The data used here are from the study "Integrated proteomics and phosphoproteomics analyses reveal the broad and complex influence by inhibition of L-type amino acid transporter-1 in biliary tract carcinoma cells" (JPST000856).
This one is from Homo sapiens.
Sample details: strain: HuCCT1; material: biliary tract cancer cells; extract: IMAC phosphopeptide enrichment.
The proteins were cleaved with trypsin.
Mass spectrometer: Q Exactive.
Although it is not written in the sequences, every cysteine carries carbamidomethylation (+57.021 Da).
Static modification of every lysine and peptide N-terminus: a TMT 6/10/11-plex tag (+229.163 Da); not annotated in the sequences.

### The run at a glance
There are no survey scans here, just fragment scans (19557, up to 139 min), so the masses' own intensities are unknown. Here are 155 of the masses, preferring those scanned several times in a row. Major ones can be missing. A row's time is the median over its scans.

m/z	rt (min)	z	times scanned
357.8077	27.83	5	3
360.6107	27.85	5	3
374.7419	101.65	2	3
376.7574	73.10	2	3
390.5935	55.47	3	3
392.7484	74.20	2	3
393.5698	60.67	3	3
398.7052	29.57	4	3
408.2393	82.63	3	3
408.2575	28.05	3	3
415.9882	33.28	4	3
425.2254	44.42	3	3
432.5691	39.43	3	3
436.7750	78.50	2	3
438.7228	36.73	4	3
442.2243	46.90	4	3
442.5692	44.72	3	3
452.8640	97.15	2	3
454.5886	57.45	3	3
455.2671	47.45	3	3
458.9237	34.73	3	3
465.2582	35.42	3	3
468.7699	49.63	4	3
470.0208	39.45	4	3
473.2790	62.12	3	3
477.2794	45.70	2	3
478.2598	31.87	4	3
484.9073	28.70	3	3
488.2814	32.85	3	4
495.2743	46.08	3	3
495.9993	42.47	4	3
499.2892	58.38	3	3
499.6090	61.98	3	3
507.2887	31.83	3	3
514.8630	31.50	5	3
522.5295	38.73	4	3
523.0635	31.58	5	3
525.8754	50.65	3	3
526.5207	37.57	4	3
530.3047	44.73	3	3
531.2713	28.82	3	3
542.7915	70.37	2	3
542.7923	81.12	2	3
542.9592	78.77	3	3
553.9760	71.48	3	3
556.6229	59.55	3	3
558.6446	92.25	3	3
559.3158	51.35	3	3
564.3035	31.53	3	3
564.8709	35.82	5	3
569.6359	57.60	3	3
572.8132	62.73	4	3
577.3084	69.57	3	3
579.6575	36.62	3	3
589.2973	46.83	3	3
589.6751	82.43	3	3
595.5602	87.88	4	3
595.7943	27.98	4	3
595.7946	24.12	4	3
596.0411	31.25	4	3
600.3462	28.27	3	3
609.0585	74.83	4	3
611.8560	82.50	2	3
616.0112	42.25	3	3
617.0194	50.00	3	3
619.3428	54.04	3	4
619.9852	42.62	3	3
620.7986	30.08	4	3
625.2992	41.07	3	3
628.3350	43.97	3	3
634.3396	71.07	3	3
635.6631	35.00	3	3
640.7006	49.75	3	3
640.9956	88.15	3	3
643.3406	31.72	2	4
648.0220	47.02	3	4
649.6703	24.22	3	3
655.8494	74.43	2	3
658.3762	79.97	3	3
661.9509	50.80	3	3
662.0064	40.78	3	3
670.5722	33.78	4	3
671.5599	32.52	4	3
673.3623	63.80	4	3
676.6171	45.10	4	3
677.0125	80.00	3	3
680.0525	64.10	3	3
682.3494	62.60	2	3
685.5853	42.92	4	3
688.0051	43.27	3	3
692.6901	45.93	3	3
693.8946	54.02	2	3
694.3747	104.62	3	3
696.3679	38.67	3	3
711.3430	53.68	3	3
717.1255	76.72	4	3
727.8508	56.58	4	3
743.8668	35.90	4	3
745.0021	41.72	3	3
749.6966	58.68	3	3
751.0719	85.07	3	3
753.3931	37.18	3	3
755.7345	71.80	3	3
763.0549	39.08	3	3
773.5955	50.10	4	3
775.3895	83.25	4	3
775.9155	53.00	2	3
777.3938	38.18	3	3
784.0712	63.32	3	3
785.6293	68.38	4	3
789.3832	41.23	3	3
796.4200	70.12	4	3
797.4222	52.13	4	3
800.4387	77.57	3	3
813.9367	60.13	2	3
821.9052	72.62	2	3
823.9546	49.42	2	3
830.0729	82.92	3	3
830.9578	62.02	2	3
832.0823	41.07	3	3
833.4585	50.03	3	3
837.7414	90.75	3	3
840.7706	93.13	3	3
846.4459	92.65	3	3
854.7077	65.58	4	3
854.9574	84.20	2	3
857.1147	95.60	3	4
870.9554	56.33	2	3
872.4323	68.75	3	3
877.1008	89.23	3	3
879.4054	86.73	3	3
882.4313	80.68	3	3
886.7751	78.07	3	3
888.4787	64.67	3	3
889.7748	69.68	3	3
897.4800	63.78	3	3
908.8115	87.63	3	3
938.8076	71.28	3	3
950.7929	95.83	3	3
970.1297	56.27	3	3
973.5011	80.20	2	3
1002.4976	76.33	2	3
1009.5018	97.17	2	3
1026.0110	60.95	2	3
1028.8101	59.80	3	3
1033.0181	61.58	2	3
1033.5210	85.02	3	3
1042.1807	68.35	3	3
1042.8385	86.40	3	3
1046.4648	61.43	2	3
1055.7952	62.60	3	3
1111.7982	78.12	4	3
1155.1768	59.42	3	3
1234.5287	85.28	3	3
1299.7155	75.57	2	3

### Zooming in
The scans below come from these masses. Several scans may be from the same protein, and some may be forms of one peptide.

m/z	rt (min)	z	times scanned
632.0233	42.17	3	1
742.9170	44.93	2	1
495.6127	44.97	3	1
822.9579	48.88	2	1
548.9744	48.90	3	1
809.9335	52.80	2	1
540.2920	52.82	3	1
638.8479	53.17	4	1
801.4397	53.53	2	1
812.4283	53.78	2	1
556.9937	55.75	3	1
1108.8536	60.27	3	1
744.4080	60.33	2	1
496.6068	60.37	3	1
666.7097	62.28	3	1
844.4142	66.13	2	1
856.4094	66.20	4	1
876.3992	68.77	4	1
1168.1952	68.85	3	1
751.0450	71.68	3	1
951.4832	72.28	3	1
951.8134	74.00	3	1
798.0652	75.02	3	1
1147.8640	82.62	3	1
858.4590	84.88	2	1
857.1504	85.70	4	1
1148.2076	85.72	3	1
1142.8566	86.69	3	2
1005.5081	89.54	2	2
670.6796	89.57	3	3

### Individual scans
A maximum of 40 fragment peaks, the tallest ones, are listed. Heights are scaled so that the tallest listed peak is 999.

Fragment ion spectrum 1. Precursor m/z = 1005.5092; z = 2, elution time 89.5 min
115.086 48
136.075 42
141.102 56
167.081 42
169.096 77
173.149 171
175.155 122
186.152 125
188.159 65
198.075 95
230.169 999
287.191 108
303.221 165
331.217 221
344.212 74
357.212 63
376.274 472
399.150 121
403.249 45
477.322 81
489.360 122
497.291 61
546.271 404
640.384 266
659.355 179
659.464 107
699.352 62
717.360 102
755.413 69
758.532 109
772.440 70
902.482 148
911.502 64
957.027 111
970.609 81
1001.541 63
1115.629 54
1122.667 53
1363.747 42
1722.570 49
First choice: TPS(ph)SDVLVFDYTK
How sure: toss-up
Other possibilities: TPSS(ph)DVLVFDYTK, long shot
These differ only in where the modification sits.
Source protein: Histone-binding protein RBBP4 (RBBP4, Q09028) (or a close relative)
Assignments (first sequence): cleaved tag = 230.169 | y1 = 376.274 | y3 = 640.384 | b1 = 331.217 | a1 = 303.221 | y5 = 902.482 | y2 = 477.322 | y4 = 755.413 | b7-H3PO4 = 911.502 | y6 = 1001.541 | b5-H3PO4 = 699.352 | b3-H3PO4 = 497.291 | imm(Y) = 136.075

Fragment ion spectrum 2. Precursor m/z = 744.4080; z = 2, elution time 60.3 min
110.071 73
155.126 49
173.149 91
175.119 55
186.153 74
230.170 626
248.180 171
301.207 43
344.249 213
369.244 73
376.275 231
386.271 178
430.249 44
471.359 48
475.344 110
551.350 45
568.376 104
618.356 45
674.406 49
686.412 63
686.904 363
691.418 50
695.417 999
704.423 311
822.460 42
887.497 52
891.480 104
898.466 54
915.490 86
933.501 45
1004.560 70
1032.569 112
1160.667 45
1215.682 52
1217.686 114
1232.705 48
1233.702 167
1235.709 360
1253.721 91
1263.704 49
First choice: RLS(ph)MSEVK
How sure: near certain
Source protein: Disks large homolog 5 (DLG5, Q8TDM6)
Assignments: parent-H3PO4++ = 695.417 | cleaved tag = 230.170 | y1 = 376.275 | b1 = 386.271 | y2 = 475.344 | b3-H3PO4 = 568.376 | y6-H3PO4 = 891.480 | b6-H3PO4 = 915.490 | y7-H3PO4 = 1004.560 | y4 = 691.418 | a2 = 471.359 | y5 = 822.460

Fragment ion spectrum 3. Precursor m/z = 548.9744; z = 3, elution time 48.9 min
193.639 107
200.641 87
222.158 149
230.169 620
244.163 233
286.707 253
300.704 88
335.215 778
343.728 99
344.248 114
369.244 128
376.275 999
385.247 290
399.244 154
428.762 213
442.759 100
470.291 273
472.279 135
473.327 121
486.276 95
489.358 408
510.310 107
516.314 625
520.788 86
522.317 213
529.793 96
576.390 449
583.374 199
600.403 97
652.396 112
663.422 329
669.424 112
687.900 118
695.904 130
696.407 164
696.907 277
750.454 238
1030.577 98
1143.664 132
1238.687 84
First choice: RTIS(ph)QSSSLK
How sure: near certain
Source protein: AF4/FMR2 family member 4 (AFF4, Q9UHB7)
Assignments: y1 = 376.275 | b4-H3PO4++ = 335.215 | parent-H3PO4+++ = 516.314 | cleaved tag = 230.169 | y3 = 576.390 | y2 = 489.358 | y4 = 663.422 | b2-NH3 = 470.291 | y5 = 750.454 | b2++ = 244.163 | b3-NH3 = 583.374 | b5-H3PO4++ = 399.244 | b4-H3PO4 = 669.424 | b1++ = 193.639 | b6-H3PO4++ = 442.759 | b3 = 600.403 | b8-H3PO4++ = 529.793 | b7-H3PO4++ = 486.276 | b3++ = 300.704

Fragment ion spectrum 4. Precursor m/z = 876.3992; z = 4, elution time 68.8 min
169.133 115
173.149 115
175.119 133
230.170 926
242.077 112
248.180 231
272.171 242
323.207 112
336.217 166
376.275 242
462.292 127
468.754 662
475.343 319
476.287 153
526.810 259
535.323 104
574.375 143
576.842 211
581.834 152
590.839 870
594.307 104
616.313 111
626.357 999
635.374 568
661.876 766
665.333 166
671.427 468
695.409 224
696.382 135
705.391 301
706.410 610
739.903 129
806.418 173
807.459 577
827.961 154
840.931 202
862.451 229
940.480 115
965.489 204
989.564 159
First choice: KGGSYTQAASSDS(ph)AQGS(ph)DVS(ph)LTACKV
How sure: toss-up
Other possibilities: KGGSYTQAASS(ph)DSAQGS(ph)DVS(ph)LTACKV, long shot; KGGSYTQAAS(ph)SDSAQGS(ph)DVS(ph)LTACKV, long shot
These differ only in where the modification sits.
Source protein: HLA class I histocompatibility antigen, A alpha chain (HLA-A, P04439)
Assignments (first sequence): b8++ = 626.357 | cleaved tag = 230.170 | b7++ = 590.839 | b9++ = 661.876 | y4 = 706.410 | y5 = 807.459 | y3 = 635.374 | y2 = 475.343 | b10++ = 705.391 | b6++ = 526.810 | b13-H3PO4++ = 840.931 | b12++ = 806.418 | y7-H3PO4 = 989.564 | b5++ = 476.287 | b7-H2O++ = 581.834 | b10-H2O++ = 696.382 | b11-H2O++ = 739.903 | b15-H3PO4++ = 940.480

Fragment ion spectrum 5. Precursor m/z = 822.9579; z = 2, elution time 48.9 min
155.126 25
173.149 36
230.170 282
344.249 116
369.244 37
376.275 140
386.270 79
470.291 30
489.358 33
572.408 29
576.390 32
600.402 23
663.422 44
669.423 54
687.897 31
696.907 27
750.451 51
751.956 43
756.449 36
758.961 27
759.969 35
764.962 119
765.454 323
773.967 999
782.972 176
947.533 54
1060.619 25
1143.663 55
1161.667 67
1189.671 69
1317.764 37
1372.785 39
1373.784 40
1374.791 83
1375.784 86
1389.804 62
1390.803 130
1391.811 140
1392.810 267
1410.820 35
Same neutral mass as scan 3, at another charge and at about the same time. Shared peaks include that scan's b3, y1, y2, y3, y4 and y5.
First choice: RTIS(ph)QSSSLK
How sure: very likely
Source protein: AF4/FMR2 family member 4 (AFF4, Q9UHB7)
Assignments: parent-H3PO4++ = 773.967 | cleaved tag = 230.170 | y1 = 376.275 | b1 = 386.270 | y9-H3PO4 = 1161.667 | y7-H3PO4 = 947.533 | b4-H3PO4 = 669.423 | y5 = 750.451 | y4 = 663.422 | y2 = 489.358 | y3 = 576.390 | b2-NH3 = 470.291 | a3 = 572.408 | y8-H3PO4 = 1060.619 | b3 = 600.402

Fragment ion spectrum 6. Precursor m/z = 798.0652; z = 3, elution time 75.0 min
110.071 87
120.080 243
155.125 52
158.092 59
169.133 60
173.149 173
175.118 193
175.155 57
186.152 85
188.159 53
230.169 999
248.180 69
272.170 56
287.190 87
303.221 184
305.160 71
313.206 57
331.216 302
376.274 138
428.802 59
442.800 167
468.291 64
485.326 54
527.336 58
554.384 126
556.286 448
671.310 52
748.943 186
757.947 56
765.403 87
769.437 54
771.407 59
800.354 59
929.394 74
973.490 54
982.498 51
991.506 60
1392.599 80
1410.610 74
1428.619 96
First choice: TPVKPSS(ph)VEEEDSFFR
How sure: toss-up
Other possibilities: TPVKPS(ph)SVEEEDSFFR, toss-up
These differ only in where the modification sits.
Source protein: AF4/FMR2 family member 4 (AFF4, Q9UHB7)
Assignments (first sequence): cleaved tag = 230.169 | y4 = 556.286 | b1 = 331.216 | imm(F) = 120.080 | y1 = 175.118 | a1 = 303.221 | b4++ = 442.800 | int. PVK = 554.384 | parent-H3PO4+++ = 765.403 | y7 = 929.394 | y12-H3PO4 = 1410.610 | y2-NH3 = 305.160 | y6 = 800.354 | y1-NH3 = 158.092 | b3 = 527.336 | y5 = 671.310 | y15-H3PO4++ = 982.498

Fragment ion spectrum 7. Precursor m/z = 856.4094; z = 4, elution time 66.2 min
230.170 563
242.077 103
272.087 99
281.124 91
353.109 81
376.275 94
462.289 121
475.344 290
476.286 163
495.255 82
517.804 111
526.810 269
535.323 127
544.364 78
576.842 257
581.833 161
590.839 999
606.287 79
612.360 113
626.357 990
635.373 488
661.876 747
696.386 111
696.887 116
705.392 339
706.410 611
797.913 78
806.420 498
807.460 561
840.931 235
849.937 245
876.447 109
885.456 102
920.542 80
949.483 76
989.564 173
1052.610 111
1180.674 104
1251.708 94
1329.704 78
First choice: KGGSYTQAASSDSAQGS(ph)DVS(ph)LTACKV
How sure: very likely
Source protein: HLA class I histocompatibility antigen, A alpha chain (HLA-A, P04439)
Assignments: b7++ = 590.839 | b8++ = 626.357 | b9++ = 661.876 | y4 = 706.410 | cleaved tag = 230.170 | y5 = 807.460 | b12++ = 806.420 | y3 = 635.373 | b10++ = 705.392 | y2 = 475.344 | b6++ = 526.810 | b13++ = 849.937 | b13-H2O++ = 840.931 | y7-H3PO4 = 989.564 | b5++ = 476.286 | b7-H2O++ = 581.833 | b10-H2O++ iso1 = 696.887 | b6-H2O++ = 517.804 | b10-H2O++ = 696.386 | b6 = 1052.610 | b14-H2O++ = 876.447 | b7 = 1180.674 | b14++ = 885.456 | b8 = 1251.708 | y6 = 920.542 | b12-NH3++ = 797.913 | b15++ = 949.483

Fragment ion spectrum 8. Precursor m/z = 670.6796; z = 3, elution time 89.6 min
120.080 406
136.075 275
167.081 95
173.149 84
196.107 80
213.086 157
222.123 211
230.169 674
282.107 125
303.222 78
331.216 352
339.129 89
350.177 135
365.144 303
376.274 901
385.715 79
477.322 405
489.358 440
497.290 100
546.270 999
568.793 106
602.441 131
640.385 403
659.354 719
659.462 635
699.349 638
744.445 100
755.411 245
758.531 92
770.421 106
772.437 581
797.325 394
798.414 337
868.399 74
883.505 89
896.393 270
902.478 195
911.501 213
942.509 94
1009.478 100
First choice: TPS(ph)SDVLVFDYTK
How sure: toss-up
Other possibilities: TPSS(ph)DVLVFDYTK, toss-up
These differ only in where the modification sits.
Source protein: Histone-binding protein RBBP4 (RBBP4, Q09028) (or a close relative)
Assignments (first sequence): y1 = 376.274 | cleaved tag = 230.169 | b5-H3PO4 = 699.349 | imm(F) = 120.080 | y2 = 477.322 | y3 = 640.385 | b5 = 797.325 | b1 = 331.216 | b6-H3PO4 = 798.414 | imm(Y) = 136.075 | b6 = 896.393 | y4 = 755.411 | b7-H3PO4 = 911.501 | y5 = 902.478 | b3-H3PO4 = 497.290 | b7 = 1009.478 | a1 = 303.222 | a6 = 868.399

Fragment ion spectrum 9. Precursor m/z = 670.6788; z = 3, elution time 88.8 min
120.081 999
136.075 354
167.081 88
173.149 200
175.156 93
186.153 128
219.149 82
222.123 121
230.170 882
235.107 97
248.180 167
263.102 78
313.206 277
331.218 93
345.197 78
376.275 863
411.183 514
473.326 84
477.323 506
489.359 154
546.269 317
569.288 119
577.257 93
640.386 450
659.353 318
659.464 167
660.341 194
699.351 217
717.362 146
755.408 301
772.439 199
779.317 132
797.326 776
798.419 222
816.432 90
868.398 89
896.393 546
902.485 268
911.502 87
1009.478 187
First choice: T(ph)PSSDVLVFDYTK
How sure: very likely
Other possibilities: TPS(ph)SDVLVFDYTK, long shot
These differ only in where the modification sits.
Source protein: Histone-binding protein RBBP4 (RBBP4, Q09028) (or a close relative)
Assignments (first sequence): imm(F) = 120.081 | cleaved tag = 230.170 | y1 = 376.275 | b5 = 797.326 | b6 = 896.393 | b1 = 411.183 | y2 = 477.323 | y3 = 640.386 | imm(Y) = 136.075 | y4 = 755.408 | y5 = 902.485 | b6-H3PO4 = 798.419 | b5-H3PO4 = 699.351 | b7 = 1009.478 | b5-H2O = 779.317 | int. FD-CO = 235.107 | b3-H2O = 577.257 | a6 = 868.398 | b7-H3PO4 = 911.502 | int. FD = 263.102

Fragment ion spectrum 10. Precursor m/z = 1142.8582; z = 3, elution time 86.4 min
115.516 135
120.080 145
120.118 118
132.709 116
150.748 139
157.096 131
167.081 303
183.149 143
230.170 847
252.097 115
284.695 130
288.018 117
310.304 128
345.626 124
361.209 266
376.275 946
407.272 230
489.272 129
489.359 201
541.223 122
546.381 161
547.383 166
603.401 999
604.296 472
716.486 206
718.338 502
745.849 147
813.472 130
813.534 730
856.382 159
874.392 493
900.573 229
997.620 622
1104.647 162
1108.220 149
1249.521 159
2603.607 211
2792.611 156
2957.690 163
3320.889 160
First choice: MQN(deam)NS(ph)S(ph)PSISPNTSFTSDGSPSPLGGIK
How sure: very likely
Source protein: 5'-3' exoribonuclease 2 (XRN2, Q9H0D6)
Assignments: y4 = 603.401 | y1 = 376.275 | cleaved tag = 230.170 | y6 = 813.534 | y8 = 997.620 | b4 = 718.338 | b3 = 604.296 | b1 = 361.209 | y6++ = 407.272 | y7 = 900.573 | y5 = 716.486 | y2 = 489.359 | y3 = 546.381 | imm(F) = 120.080 | b2 = 489.272

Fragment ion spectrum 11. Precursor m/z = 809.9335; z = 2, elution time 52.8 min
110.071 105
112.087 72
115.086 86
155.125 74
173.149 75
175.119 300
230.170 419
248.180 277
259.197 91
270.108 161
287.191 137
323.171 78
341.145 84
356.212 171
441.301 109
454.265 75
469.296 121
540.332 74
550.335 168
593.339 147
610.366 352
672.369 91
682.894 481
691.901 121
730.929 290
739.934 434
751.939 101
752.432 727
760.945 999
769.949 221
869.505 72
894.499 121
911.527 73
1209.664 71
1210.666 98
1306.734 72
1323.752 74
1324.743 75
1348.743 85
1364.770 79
First choice: GS(ph)LAGGTRPPQLR
How sure: near certain
Source protein: G-protein coupled receptor 39 (GPR39, O43194)
Assignments: parent-H3PO4++ = 760.945 | cleaved tag = 230.170 | y5 = 610.366 | y1 = 175.119 | b2-H3PO4 = 356.212 | y5-NH3 = 593.339 | b1 = 287.191 | b3-H3PO4 = 469.296 | a1 = 259.197 | int. PPQ = 323.171 | y8-NH3++ = 454.265 | b4-H3PO4 = 540.332 | b8-H3PO4 = 911.527 | imm(R-NH3) = 112.087

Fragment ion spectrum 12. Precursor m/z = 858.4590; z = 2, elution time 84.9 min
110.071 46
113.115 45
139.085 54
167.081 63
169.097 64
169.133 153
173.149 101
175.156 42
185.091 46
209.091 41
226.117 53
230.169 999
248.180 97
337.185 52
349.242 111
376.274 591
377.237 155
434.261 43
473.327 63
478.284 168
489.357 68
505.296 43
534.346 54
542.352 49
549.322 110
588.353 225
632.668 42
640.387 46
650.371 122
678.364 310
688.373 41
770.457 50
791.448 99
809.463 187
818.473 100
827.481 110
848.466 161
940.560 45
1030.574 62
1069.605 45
First choice: FTAELGLS(ph)PDK
How sure: near certain
Source protein: Hypermethylated in cancer 1 protein (HIC1, Q14526)
Assignments: cleaved tag = 230.169 | y1 = 376.274 | b4 = 678.364 | y3 = 588.353 | parent-H3PO4++ = 809.463 | b2 = 478.284 | b6 = 848.466 | b1 = 377.237 | a4 = 650.371 | a1 = 349.242 | b3 = 549.322 | y6-H3PO4 = 827.481 | b5 = 791.448 | b8-H3PO4 = 1030.574 | y5-H3PO4 = 770.457 | y7-H3PO4 = 940.560 | y8-H3PO4 = 1069.605

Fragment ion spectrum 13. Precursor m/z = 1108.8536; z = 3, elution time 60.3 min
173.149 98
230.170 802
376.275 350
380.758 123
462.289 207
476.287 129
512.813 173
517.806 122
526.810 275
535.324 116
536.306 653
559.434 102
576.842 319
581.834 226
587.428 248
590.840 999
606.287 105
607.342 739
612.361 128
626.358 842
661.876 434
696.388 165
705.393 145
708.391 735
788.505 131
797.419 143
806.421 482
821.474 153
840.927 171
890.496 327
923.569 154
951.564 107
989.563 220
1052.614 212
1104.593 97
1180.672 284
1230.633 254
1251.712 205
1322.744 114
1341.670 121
First choice: KGGSYTQAASSDS(ph)AQGSDVS(ph)LTACK picked at isotope +1
How sure: toss-up
Other possibilities: KGGSYTQAASSDSAQGS(ph)DVS(ph)LTACK picked at isotope +1, long shot; KGGSYTQAAS(ph)SDSAQGSDVS(ph)LTACK picked at isotope +1, long shot; KGGSYTQAASS(ph)DSAQGSDVS(ph)LTACK picked at isotope +1, long shot
These differ only in where the modification sits.
Source protein: HLA class I histocompatibility antigen, A alpha chain (HLA-A, P04439)
Assignments (first sequence): b7++ = 590.840 | b8++ = 626.358 | cleaved tag = 230.170 | y3 = 607.342 | y4 = 708.391 | y2 = 536.306 | b12++ = 806.421 | b9++ = 661.876 | y1 = 376.275 | y6-H3PO4 = 890.496 | b7 = 1180.672 | b6++ = 526.810 | b1 = 587.428 | b7-H2O++ = 581.834 | y7-H3PO4 = 989.563 | b6 = 1052.614 | b8 = 1251.712 | b13-H3PO4++ = 840.927 | b10-H2O++ = 696.388 | a5 = 923.569 | y5 = 821.474 | b10++ = 705.393 | b12-H2O++ = 797.419 | b4 = 788.505 | b5++ = 476.287 | b6-H2O++ = 517.806 | b9 = 1322.744 | b5 = 951.564 | a1 = 559.434 | y8-H3PO4 = 1104.593

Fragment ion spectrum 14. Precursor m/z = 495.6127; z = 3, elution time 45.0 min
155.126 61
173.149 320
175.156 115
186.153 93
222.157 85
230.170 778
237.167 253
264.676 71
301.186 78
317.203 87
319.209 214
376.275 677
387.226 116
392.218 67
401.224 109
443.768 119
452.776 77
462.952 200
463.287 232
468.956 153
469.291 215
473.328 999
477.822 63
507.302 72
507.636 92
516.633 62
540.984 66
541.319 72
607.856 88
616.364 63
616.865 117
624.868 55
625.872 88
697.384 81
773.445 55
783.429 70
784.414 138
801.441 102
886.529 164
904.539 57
First choice: SRTTGS(ph)LPK
How sure: long shot
Other possibilities: SRTT(ph)GSLPK, long shot; SRT(ph)TGSLPK, long shot
These differ only in where the modification sits.
Source protein: Deoxynucleotidyltransferase terminal-interacting protein 2 (DNTTIP2, Q5QJE6)
Assignments (first sequence): y2 = 473.328 | cleaved tag = 230.170 | y1 = 376.275 | y2++ = 237.167 | parent-H3PO4+++ iso1 = 463.287 | parent-H3PO4+++ = 462.952 | b6-H3PO4++ = 401.224 | b6-H3PO4 = 801.441 | b1 = 317.203

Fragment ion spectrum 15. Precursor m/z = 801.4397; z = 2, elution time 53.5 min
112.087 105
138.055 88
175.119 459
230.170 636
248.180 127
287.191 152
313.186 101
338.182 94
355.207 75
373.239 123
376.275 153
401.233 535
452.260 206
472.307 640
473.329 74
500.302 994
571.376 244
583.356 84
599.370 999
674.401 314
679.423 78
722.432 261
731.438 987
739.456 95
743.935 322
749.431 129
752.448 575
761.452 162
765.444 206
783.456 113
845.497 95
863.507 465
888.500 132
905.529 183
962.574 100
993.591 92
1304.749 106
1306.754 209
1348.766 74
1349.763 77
First choice: GNVVPS(ph)PLPTRR
How sure: toss-up
Other possibilities: GNVVPSPLPT(ph)RR, toss-up
These differ only in where the modification sits.
Source protein: Calcium-regulated heat-stable protein 1 (CARHSP1, Q9Y2V2)
Assignments (first sequence): b4 = 599.370 | b3 = 500.302 | a3 = 472.307 | cleaved tag = 230.170 | parent-H3PO4++ = 752.448 | b2 = 401.233 | y1 = 175.119 | y6-NH3 = 722.432 | a4 = 571.376 | b6-H3PO4 = 765.444 | y8-H3PO4 = 905.529 | b1 = 287.191 | a2 = 373.239 | imm(R-NH3) = 112.087 | int. NVV = 313.186 | y6 = 739.456 | int. PTR = 355.207

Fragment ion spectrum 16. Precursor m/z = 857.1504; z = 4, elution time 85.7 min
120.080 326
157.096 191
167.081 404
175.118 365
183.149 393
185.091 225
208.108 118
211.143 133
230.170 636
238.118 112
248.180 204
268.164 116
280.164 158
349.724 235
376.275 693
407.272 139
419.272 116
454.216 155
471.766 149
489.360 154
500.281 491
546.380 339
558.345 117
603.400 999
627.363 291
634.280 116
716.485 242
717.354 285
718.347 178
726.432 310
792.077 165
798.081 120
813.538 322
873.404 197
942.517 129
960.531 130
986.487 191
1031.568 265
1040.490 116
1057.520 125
First choice: MQNNSS(ph)PSIS(ph)PNTSFTSDGSPSPLGGIK
How sure: long shot
Other possibilities: MQNNSS(ph)PSISPNTSFTSDGS(ph)PSPLGGIK, long shot; MQNNSS(ph)PSISPNTSFTSDGSPS(ph)PLGGIK, long shot; MQNNSS(ph)PS(ph)ISPNTSFTSDGSPSPLGGIK, long shot
These differ only in where the modification sits.
Source protein: 5'-3' exoribonuclease 2 (XRN2, Q9H0D6), if the peptide is right
Assignments (first sequence): y4 = 603.400 | y1 = 376.275 | cleaved tag = 230.170 | y3 = 546.380 | imm(F) = 120.080 | y6 = 813.538 | b4 = 717.354 | y5 = 716.485 | b6-H3PO4 = 873.404 | y2 = 489.360 | y6++ = 407.272 | int. PLG = 268.164

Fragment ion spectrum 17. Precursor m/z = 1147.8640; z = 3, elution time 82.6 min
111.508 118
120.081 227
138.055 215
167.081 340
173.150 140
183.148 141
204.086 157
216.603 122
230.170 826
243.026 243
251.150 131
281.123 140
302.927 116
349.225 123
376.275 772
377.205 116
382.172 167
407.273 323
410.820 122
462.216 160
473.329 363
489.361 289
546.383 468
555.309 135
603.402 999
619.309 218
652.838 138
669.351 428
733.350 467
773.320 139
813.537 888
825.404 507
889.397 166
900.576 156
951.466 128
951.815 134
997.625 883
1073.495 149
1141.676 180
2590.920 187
First choice: M(ox)QNNSS(ph)PSIS(ph)PNTSFTSDGSPSPLGGIK
How sure: toss-up
Other possibilities: M(ox)QNNSS(ph)PSISPNTSFTS(ph)DGSPSPLGGIK, long shot; M(ox)QNNSS(ph)PSISPNTS(ph)FTSDGSPSPLGGIK, long shot; M(ox)QNNS(ph)SPSIS(ph)PNTSFTSDGSPSPLGGIK, long shot
These differ only in where the modification sits.
Source protein: 5'-3' exoribonuclease 2 (XRN2, Q9H0D6), if the peptide is right
Assignments (first sequence): y4 = 603.402 | y6 = 813.537 | y8 = 997.625 | cleaved tag = 230.170 | y1 = 376.275 | y3 = 546.383 | b4 = 733.350 | b4-CH4SO = 669.351 | y6++ = 407.273 | y2 = 489.361 | imm(F) = 120.081 | b3 = 619.309 | y10 = 1141.676 | b6-H3PO4 = 889.397 | y7 = 900.576 | b8-H3PO4 = 1073.495 | b3-CH4SO = 555.309 | b1 = 377.205

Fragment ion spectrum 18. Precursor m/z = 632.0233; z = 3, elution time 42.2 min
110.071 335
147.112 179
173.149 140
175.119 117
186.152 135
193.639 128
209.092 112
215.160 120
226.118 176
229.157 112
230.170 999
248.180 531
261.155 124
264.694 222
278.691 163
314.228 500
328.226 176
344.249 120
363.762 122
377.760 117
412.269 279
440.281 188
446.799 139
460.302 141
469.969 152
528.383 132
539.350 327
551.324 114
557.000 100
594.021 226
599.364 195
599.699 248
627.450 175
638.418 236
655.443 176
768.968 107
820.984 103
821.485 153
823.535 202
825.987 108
First choice: unknown

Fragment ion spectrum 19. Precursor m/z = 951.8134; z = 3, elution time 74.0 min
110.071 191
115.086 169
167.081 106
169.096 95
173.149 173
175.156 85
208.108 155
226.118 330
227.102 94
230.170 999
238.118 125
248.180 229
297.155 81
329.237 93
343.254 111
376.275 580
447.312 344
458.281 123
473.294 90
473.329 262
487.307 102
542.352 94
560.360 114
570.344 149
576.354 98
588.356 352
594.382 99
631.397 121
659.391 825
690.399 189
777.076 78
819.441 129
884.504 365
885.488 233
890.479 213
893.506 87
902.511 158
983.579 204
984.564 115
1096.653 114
First choice: LGSTAPQVLSTSS(ph)PAQQAENEAK picked at isotope +1
How sure: toss-up
Other possibilities: LGSTAPQVLS(ph)TSSPAQQAENEAK picked at isotope +1, long shot; LGSTAPQVLSTS(ph)SPAQQAENEAK picked at isotope +1, long shot; LGSTAPQVLST(ph)SSPAQQAENEAK picked at isotope +1, long shot
These differ only in where the modification sits.
Source protein: NSFL1 cofactor p47 (NSFL1C, Q9UNZ2)
Assignments (first sequence): cleaved tag = 230.170 | b5 = 659.391 | y1 = 376.275 | b7 = 884.504 | b4 = 588.356 | y2 = 447.312 | int. PQ = 226.118 | y6 = 890.479 | b8 = 983.579 | y4 = 690.399 | b4-H2O = 570.344 | y5 = 819.441 | a5 = 631.397 | a4 = 560.360 | b9 = 1096.653 | b1 = 343.254 | b3 = 487.307 | y3 = 576.354 | int. AP = 169.096 | int. APQ = 297.155

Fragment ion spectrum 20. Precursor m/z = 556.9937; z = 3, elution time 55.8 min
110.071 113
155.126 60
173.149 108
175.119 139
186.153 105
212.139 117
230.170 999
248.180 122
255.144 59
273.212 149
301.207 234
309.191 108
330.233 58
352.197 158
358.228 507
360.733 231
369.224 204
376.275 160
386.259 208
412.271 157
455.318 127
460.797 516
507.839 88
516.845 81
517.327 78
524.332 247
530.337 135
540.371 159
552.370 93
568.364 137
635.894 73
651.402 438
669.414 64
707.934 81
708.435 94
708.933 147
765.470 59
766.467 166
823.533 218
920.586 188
First choice: AGPLT(ph)PPKPPR
How sure: near certain
Source protein: Disks large homolog 5 (DLG5, Q8TDM6)
Assignments: cleaved tag = 230.170 | y6++ = 460.797 | b2 = 358.228 | b5-H3PO4 = 651.402 | parent-H3PO4+++ = 524.332 | b1 = 301.207 | y5 = 823.533 | y3 = 369.224 | y6 = 920.586 | a4 = 540.371 | y3-NH3 = 352.197 | y5++ = 412.271 | a1 = 273.212 | y1 = 175.119 | b4 = 568.364 | int. PK = 455.318 | int. PPK = 552.370 | y10-H3PO4++ = 635.894 | y2-NH3 = 255.144 | a2 = 330.233

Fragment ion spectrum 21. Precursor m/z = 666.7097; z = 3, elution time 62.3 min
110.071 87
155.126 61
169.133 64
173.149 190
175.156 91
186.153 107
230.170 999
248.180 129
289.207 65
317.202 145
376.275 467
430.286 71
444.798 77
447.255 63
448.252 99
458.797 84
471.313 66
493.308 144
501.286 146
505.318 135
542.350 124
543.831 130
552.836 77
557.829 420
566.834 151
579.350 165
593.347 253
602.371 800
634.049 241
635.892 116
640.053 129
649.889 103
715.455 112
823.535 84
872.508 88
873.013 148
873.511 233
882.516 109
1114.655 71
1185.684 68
First choice: SLKES(ph)EALPEK
How sure: near certain
Source protein: Caveolae-associated protein 1 (CAVIN1, Q6NZI2)
Assignments: cleaved tag = 230.170 | y3 = 602.371 | y1 = 376.275 | b6-H3PO4++ = 557.829 | b7-H3PO4++ = 593.347 | parent-H3PO4+++ = 634.049 | b1 = 317.202 | b5-H3PO4++ = 493.308 | y2 = 505.318 | y4 = 715.455 | b8-H3PO4++ = 649.889 | b4++ = 458.797 | b6-H3PO4 = 1114.655 | b2 = 430.286 | b7-H3PO4 = 1185.684 | a1 = 289.207

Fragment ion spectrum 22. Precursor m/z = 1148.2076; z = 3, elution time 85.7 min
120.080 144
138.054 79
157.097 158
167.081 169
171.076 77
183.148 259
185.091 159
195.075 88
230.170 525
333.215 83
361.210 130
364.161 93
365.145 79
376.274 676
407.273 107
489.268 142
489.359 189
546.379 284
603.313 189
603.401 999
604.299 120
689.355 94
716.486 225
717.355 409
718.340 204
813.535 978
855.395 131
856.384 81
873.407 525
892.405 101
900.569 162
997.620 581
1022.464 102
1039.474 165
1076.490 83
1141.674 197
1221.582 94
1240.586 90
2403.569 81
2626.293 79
First choice: MQNNSSP(ox)S(ph)IS(ph)PNTSFTSDGSPSPLGGIK picked at isotope +1
How sure: toss-up
Other possibilities: MQNNSSPS(ph)IS(ph)P(ox)NTSFTSDGSPSPLGGIK picked at isotope +1, toss-up
These differ only in where the modification sits.
Source protein: 5'-3' exoribonuclease 2 (XRN2, Q9H0D6)
Assignments (first sequence): y4 = 603.401 | y6 = 813.535 | y1 = 376.274 | y8 = 997.620 | cleaved tag = 230.170 | b6-H2O = 873.407 | b4 = 717.355 | y3 = 546.379 | y5 = 716.486 | y10 = 1141.674 | b3 = 603.313 | y2 = 489.359 | int. SP-H2O = 167.081 | y7 = 900.569 | int. SP = 185.091 | int. SP-CO = 157.097 | imm(F) = 120.080 | b2 = 489.268 | b1 = 361.210 | y6++ = 407.273 | a4 = 689.355 | a1 = 333.215

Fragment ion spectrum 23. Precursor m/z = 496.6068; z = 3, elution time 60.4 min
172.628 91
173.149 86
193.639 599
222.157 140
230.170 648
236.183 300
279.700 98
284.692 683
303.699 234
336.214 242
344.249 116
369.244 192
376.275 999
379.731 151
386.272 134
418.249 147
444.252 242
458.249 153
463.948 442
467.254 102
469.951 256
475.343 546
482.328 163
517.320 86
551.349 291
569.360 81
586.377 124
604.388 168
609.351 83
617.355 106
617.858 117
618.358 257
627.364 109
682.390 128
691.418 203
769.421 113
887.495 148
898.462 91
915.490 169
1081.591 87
Same neutral mass as scan 2, in a different charge state and at about the same time. The peaks in common include scan 2's b1, y1, y2 and y4.
First choice: RLS(ph)MSEVK
How sure: near certain
Source protein: Disks large homolog 5 (DLG5, Q8TDM6)
Assignments: y1 = 376.275 | b3-H3PO4++ = 284.692 | cleaved tag = 230.170 | b1++ = 193.639 | y2 = 475.343 | parent-H3PO4+++ = 463.948 | y4 = 691.418 | b6-H3PO4 = 915.490 | y3 = 604.388 | b2-NH3 = 482.328 | b6-H3PO4++ = 458.249 | b1 = 386.272 | y3-H2O = 586.377

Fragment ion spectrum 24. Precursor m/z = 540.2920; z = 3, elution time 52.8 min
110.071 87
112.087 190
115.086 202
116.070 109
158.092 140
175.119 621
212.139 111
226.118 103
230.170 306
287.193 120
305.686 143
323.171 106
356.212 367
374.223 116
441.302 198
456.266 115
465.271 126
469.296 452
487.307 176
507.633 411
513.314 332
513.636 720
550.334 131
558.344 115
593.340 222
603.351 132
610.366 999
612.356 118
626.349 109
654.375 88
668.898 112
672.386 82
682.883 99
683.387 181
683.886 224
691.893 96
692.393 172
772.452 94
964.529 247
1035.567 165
The same neutral mass as scan 11, at another charge and at about the same time. Shared peaks include that scan's b1, y1 and y5.
First choice: GS(ph)LAGGTRPPQLR
How sure: toss-up
Other possibilities: GSLAGGT(ph)RPPQLR, toss-up
These differ only in where the modification sits.
Source protein: G-protein coupled receptor 39 (GPR39, O43194)
Assignments (first sequence): y5 = 610.366 | y1 = 175.119 | b3-H3PO4 = 469.296 | parent-H3PO4+++ = 507.633 | b2-H3PO4 = 356.212 | y4 = 513.314 | cleaved tag = 230.170 | y9-NH3 = 964.529 | y5-NH3 = 593.340 | imm(R-NH3) = 112.087 | y10-NH3 = 1035.567 | y5++ = 305.686 | y1-NH3 = 158.092 | b1 = 287.193 | b8-H3PO4++ = 456.266 | int. PPQ = 323.171 | int. PQ = 226.118 | b6-H3PO4 = 654.375

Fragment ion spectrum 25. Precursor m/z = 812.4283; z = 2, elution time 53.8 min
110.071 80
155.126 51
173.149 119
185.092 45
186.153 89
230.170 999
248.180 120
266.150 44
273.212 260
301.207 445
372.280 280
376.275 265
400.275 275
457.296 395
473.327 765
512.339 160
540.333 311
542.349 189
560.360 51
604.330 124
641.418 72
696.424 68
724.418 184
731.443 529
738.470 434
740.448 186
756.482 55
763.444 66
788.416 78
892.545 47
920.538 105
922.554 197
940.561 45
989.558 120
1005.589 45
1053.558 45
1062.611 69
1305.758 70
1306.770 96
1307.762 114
First choice: AVGM(ox)PSPVS(ph)PK
How sure: very likely
Source protein: AF4/FMR2 family member 4 (AFF4, Q9UHB7)
Assignments: cleaved tag = 230.170 | y2 = 473.327 | b1 = 301.207 | y5-H3PO4 = 738.470 | b3 = 457.296 | b4-CH4SO = 540.333 | a2 = 372.280 | b2 = 400.275 | y1 = 376.275 | a1 = 273.212 | y7-H3PO4 = 922.554 | y3-H3PO4 = 542.349 | b6-CH4SO = 724.418 | b4 = 604.330 | b8-CH4SO = 920.538 | b6 = 788.416 | y4-H3PO4 = 641.418 | parent-H3PO4++ = 763.444 | b9-H3PO4 = 1053.558 | int. PS = 185.092

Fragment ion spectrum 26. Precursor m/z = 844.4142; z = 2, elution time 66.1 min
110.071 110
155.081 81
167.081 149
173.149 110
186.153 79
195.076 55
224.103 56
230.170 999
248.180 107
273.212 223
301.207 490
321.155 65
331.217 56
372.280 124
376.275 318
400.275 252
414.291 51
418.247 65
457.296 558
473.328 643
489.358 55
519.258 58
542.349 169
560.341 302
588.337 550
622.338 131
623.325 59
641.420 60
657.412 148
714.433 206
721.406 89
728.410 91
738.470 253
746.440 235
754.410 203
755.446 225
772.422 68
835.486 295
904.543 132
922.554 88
Against scan 25, the neutral mass is about 63.97 Da heavier. Recurring here: that scan's b1, b2, b3, y1 and y2.
First choice: AVGMPS(ph)PVS(ph)PK
How sure: very likely
Source protein: AF4/FMR2 family member 4 (AFF4, Q9UHB7)
Assignments: cleaved tag = 230.170 | y2 = 473.328 | b3 = 457.296 | b4 = 588.337 | b1 = 301.207 | y1 = 376.275 | a4 = 560.341 | y5-H3PO4 = 738.470 | b2 = 400.275 | a1 = 273.212 | b6-H3PO4 = 754.410 | y3-H3PO4 = 542.349 | a2 = 372.280 | y4-H3PO4 = 641.420

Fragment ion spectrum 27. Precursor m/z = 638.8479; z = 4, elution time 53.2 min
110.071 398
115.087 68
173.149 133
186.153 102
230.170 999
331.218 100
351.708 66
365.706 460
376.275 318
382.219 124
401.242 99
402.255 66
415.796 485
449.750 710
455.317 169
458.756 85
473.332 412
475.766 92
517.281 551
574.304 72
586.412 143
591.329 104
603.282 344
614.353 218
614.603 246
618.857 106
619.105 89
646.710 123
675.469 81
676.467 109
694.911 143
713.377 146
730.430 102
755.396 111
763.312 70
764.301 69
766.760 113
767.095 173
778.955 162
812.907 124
First choice: TADGRVS(ph)PAGGTLDDKPK
How sure: near certain
Source protein: HMG box transcription factor BBX (BBX, Q8WY36)
Assignments: cleaved tag = 230.170 | b7-H3PO4++ = 449.750 | b3 = 517.281 | y3++ = 415.796 | b5++ = 365.706 | y2 = 473.332 | y1 = 376.275 | parent-H3PO4++++ iso1 = 614.603 | parent-H3PO4++++ = 614.353 | y2-H2O = 455.317 | y11++ = 778.955 | b5-NH3 = 713.377 | y9++ = 694.911 | b15-H3PO4++ = 812.907 | b14-H3PO4++ = 755.396 | y10++ = 730.430 | b1 = 331.218 | b4 = 574.304 | b2 = 402.255

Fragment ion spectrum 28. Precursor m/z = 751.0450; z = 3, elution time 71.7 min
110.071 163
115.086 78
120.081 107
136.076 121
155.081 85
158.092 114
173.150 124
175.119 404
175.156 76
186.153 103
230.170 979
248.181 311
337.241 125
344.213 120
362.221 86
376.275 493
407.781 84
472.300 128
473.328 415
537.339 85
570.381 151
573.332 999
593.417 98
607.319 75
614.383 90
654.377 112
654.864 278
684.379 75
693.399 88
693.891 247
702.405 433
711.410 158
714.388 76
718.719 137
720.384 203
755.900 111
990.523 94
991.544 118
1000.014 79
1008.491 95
First choice: NKLESDYMAASS(ph)QLR
How sure: toss-up
Other possibilities: NKLESDYMAAS(ph)SQLR, toss-up
These differ only in where the modification sits.
Source protein: Structural maintenance of chromosomes protein 5 (SMC5, Q8IY18)
Assignments (first sequence): b6++ = 573.332 | cleaved tag = 230.170 | y1 = 175.119 | b7++ = 654.864 | b8++ = 720.384 | b4++ = 472.300 | imm(Y) = 136.076 | b1 = 344.213 | y1-NH3 = 158.092 | b9++ = 755.900 | y9-H3PO4 = 1008.491 | b3++ = 407.781 | y7-H3PO4 = 714.388

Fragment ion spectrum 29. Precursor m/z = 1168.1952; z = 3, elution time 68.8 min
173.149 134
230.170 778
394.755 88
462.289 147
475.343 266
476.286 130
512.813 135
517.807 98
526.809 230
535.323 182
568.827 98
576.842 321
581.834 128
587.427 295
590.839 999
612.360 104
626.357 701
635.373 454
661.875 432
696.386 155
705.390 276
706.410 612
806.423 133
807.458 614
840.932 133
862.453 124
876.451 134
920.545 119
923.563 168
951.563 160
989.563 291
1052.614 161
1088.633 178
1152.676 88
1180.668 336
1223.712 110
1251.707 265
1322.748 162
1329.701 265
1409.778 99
Relative to scan 7, the neutral mass is about 79.96 Da heavier. The peaks in common include scan 7's b9++, b10++, b12++, y2, y3, y4, y5 and y6.
First choice: KGGSYTQAASSDS(ph)AQGS(ph)DVS(ph)LTACKV
How sure: very likely
Other possibilities: KGGSYTQAASS(ph)DSAQGS(ph)DVS(ph)LTACKV, long shot
These differ only in where the modification sits.
Source protein: HLA class I histocompatibility antigen, A alpha chain (HLA-A, P04439)
Assignments (first sequence): b7++ = 590.839 | cleaved tag = 230.170 | b8++ = 626.357 | y5 = 807.458 | y4 = 706.410 | y3 = 635.373 | b9++ = 661.875 | b7 = 1180.668 | b1 = 587.427 | y7-H3PO4 = 989.563 | b10++ = 705.390 | y2 = 475.343 | b8 = 1251.707 | b6++ = 526.809 | y8-H3PO4 = 1088.633 | a5 = 923.563 | b9 = 1322.748 | b6 = 1052.614 | b5 = 951.563 | b10-H2O++ = 696.386 | b14-H3PO4++ = 876.451 | b12++ = 806.423 | b13-H3PO4++ = 840.932 | b5++ = 476.286 | b7-H2O++ = 581.834 | y6 = 920.545 | a8 = 1223.712 | b10 = 1409.778 | b6-H2O++ = 517.807 | a7 = 1152.676 | b4++ = 394.755

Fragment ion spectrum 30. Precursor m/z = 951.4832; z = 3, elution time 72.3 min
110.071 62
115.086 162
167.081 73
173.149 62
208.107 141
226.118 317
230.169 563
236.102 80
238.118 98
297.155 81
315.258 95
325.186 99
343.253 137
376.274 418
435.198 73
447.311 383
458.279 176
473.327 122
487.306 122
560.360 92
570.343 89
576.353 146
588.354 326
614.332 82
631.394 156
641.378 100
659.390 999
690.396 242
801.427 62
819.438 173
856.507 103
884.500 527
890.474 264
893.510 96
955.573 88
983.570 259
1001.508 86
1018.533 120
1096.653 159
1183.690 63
First choice: LGSTAPQVLSTSS(ph)PAQQAENEAK
How sure: likely
Other possibilities: LGSTAPQVLSTS(ph)SPAQQAENEAK, long shot; LGSTAPQVLST(ph)SSPAQQAENEAK, long shot
These differ only in where the modification sits.
Source protein: NSFL1 cofactor p47 (NSFL1C, Q9UNZ2)
Assignments (first sequence): b5 = 659.390 | cleaved tag = 230.169 | b7 = 884.500 | y1 = 376.274 | y2 = 447.311 | b4 = 588.354 | int. PQ = 226.118 | y6 = 890.474 | b8 = 983.570 | y4 = 690.396 | y5 = 819.438 | b9 = 1096.653 | a5 = 631.394 | y3 = 576.353 | b1 = 343.253 | b3 = 487.306 | y7 = 1018.533 | a7 = 856.507 | b5-H2O = 641.378 | int. PQV = 325.186 | a1 = 315.258 | a4 = 560.360 | b4-H2O = 570.343 | a8 = 955.573 | y7-NH3 = 1001.508 | int. APQ = 297.155 | b10 = 1183.690 | y5-H2O = 801.427

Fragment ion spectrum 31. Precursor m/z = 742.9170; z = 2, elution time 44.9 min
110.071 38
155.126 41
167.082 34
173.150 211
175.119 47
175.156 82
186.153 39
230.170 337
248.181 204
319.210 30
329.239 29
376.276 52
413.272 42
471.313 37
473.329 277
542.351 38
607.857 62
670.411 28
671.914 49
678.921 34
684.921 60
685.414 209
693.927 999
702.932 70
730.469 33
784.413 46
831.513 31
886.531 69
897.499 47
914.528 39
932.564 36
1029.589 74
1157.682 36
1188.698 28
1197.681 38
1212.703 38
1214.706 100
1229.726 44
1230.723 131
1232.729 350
First choice: S(ph)RTTGSLPK
How sure: very likely
Source protein: Deoxynucleotidyltransferase terminal-interacting protein 2 (DNTTIP2, Q5QJE6)
Assignments: parent-H3PO4++ = 693.927 | cleaved tag = 230.170 | y2 = 473.329 | y1 = 376.276 | b7-H3PO4 = 914.528 | y7 = 932.564 | y5 = 730.469 | y6 = 831.513

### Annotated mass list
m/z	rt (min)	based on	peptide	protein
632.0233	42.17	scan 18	unknown	-
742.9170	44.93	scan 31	S(ph)RTTGSLPK	DNTTIP2
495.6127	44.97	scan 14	SRTTGS(ph)LPK (site uncertain)	DNTTIP2
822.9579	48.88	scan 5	RTIS(ph)QSSSLK	AFF4
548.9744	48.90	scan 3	RTIS(ph)QSSSLK	AFF4
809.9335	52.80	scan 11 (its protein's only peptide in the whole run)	GS(ph)LAGGTRPPQLR	GPR39 (rests on one peptide)
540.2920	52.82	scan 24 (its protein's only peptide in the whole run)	GS(ph)LAGGTRPPQLR (site uncertain)	GPR39 (rests on one peptide)
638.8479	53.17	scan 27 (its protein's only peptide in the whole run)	TADGRVS(ph)PAGGTLDDKPK	BBX (rests on one peptide)
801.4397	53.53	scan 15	GNVVPS(ph)PLPTRR (site uncertain)	CARHSP1
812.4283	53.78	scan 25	AVGM(ox)PSPVS(ph)PK	AFF4
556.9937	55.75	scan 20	AGPLT(ph)PPKPPR	DLG5
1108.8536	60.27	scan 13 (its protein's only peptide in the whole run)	KGGSYTQAASSDS(ph)AQGSDVS(ph)LTACK picked at isotope +1 (site uncertain)	HLA-A (rests on one peptide)
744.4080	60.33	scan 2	RLS(ph)MSEVK	DLG5
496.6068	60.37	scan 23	RLS(ph)MSEVK	DLG5
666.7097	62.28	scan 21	SLKES(ph)EALPEK	CAVIN1
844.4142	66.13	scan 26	AVGMPS(ph)PVS(ph)PK	AFF4
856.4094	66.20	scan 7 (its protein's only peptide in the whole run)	KGGSYTQAASSDSAQGS(ph)DVS(ph)LTACKV	HLA-A (rests on one peptide)
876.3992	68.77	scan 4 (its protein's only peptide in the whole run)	KGGSYTQAASSDS(ph)AQGS(ph)DVS(ph)LTACKV (site uncertain)	HLA-A (rests on one peptide)
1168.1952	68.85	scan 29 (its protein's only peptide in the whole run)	KGGSYTQAASSDS(ph)AQGS(ph)DVS(ph)LTACKV (site uncertain)	HLA-A (rests on one peptide)
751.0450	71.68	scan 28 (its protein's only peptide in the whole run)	NKLESDYMAASS(ph)QLR (site uncertain)	SMC5 (rests on one peptide)
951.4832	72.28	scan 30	LGSTAPQVLSTSS(ph)PAQQAENEAK (site uncertain)	NSFL1C
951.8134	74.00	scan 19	LGSTAPQVLSTSS(ph)PAQQAENEAK picked at isotope +1 (site uncertain)	NSFL1C
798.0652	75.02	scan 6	TPVKPSS(ph)VEEEDSFFR (site uncertain)	AFF4
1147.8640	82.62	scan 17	M(ox)QNNSS(ph)PSIS(ph)PNTSFTSDGSPSPLGGIK (only a guess)	XRN2, if the peptide is right
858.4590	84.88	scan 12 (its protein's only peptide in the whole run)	FTAELGLS(ph)PDK	HIC1 (rests on one peptide)
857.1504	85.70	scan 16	MQNNSS(ph)PSIS(ph)PNTSFTSDGSPSPLGGIK (only a guess)	XRN2, if the peptide is right
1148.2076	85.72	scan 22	MQNNSSP(ox)S(ph)IS(ph)PNTSFTSDGSPSPLGGIK picked at isotope +1 (site uncertain)	XRN2
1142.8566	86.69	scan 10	MQN(deam)NS(ph)S(ph)PSISPNTSFTSDGSPSPLGGIK	XRN2
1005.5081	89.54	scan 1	TPS(ph)SDVLVFDYTK (site uncertain)	RBBP4 (or a close relative)
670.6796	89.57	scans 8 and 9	T(ph)PSSDVLVFDYTK (site uncertain)	RBBP4 (or a close relative)

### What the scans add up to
- Scans 2, 20 and 23: 2 peptides of Disks large homolog 5 (DLG5, Q8TDM6). These scans cover residues 1007-1017 and 1664-1671 of its 1919 residues.
- Scans 3, 5, 6, 25 and 26: 3 peptides of AF4/FMR2 family member 4 (AFF4, Q9UHB7). These scans cover residues 674-689, 833-842 and 1050-1060 of its 1163 residues.
- Scans 4, 7, 13 and 29: 2 peptides of HLA class I histocompatibility antigen, A alpha chain (HLA-A, P04439). These scans cover residues 340-365 of its 365 residues.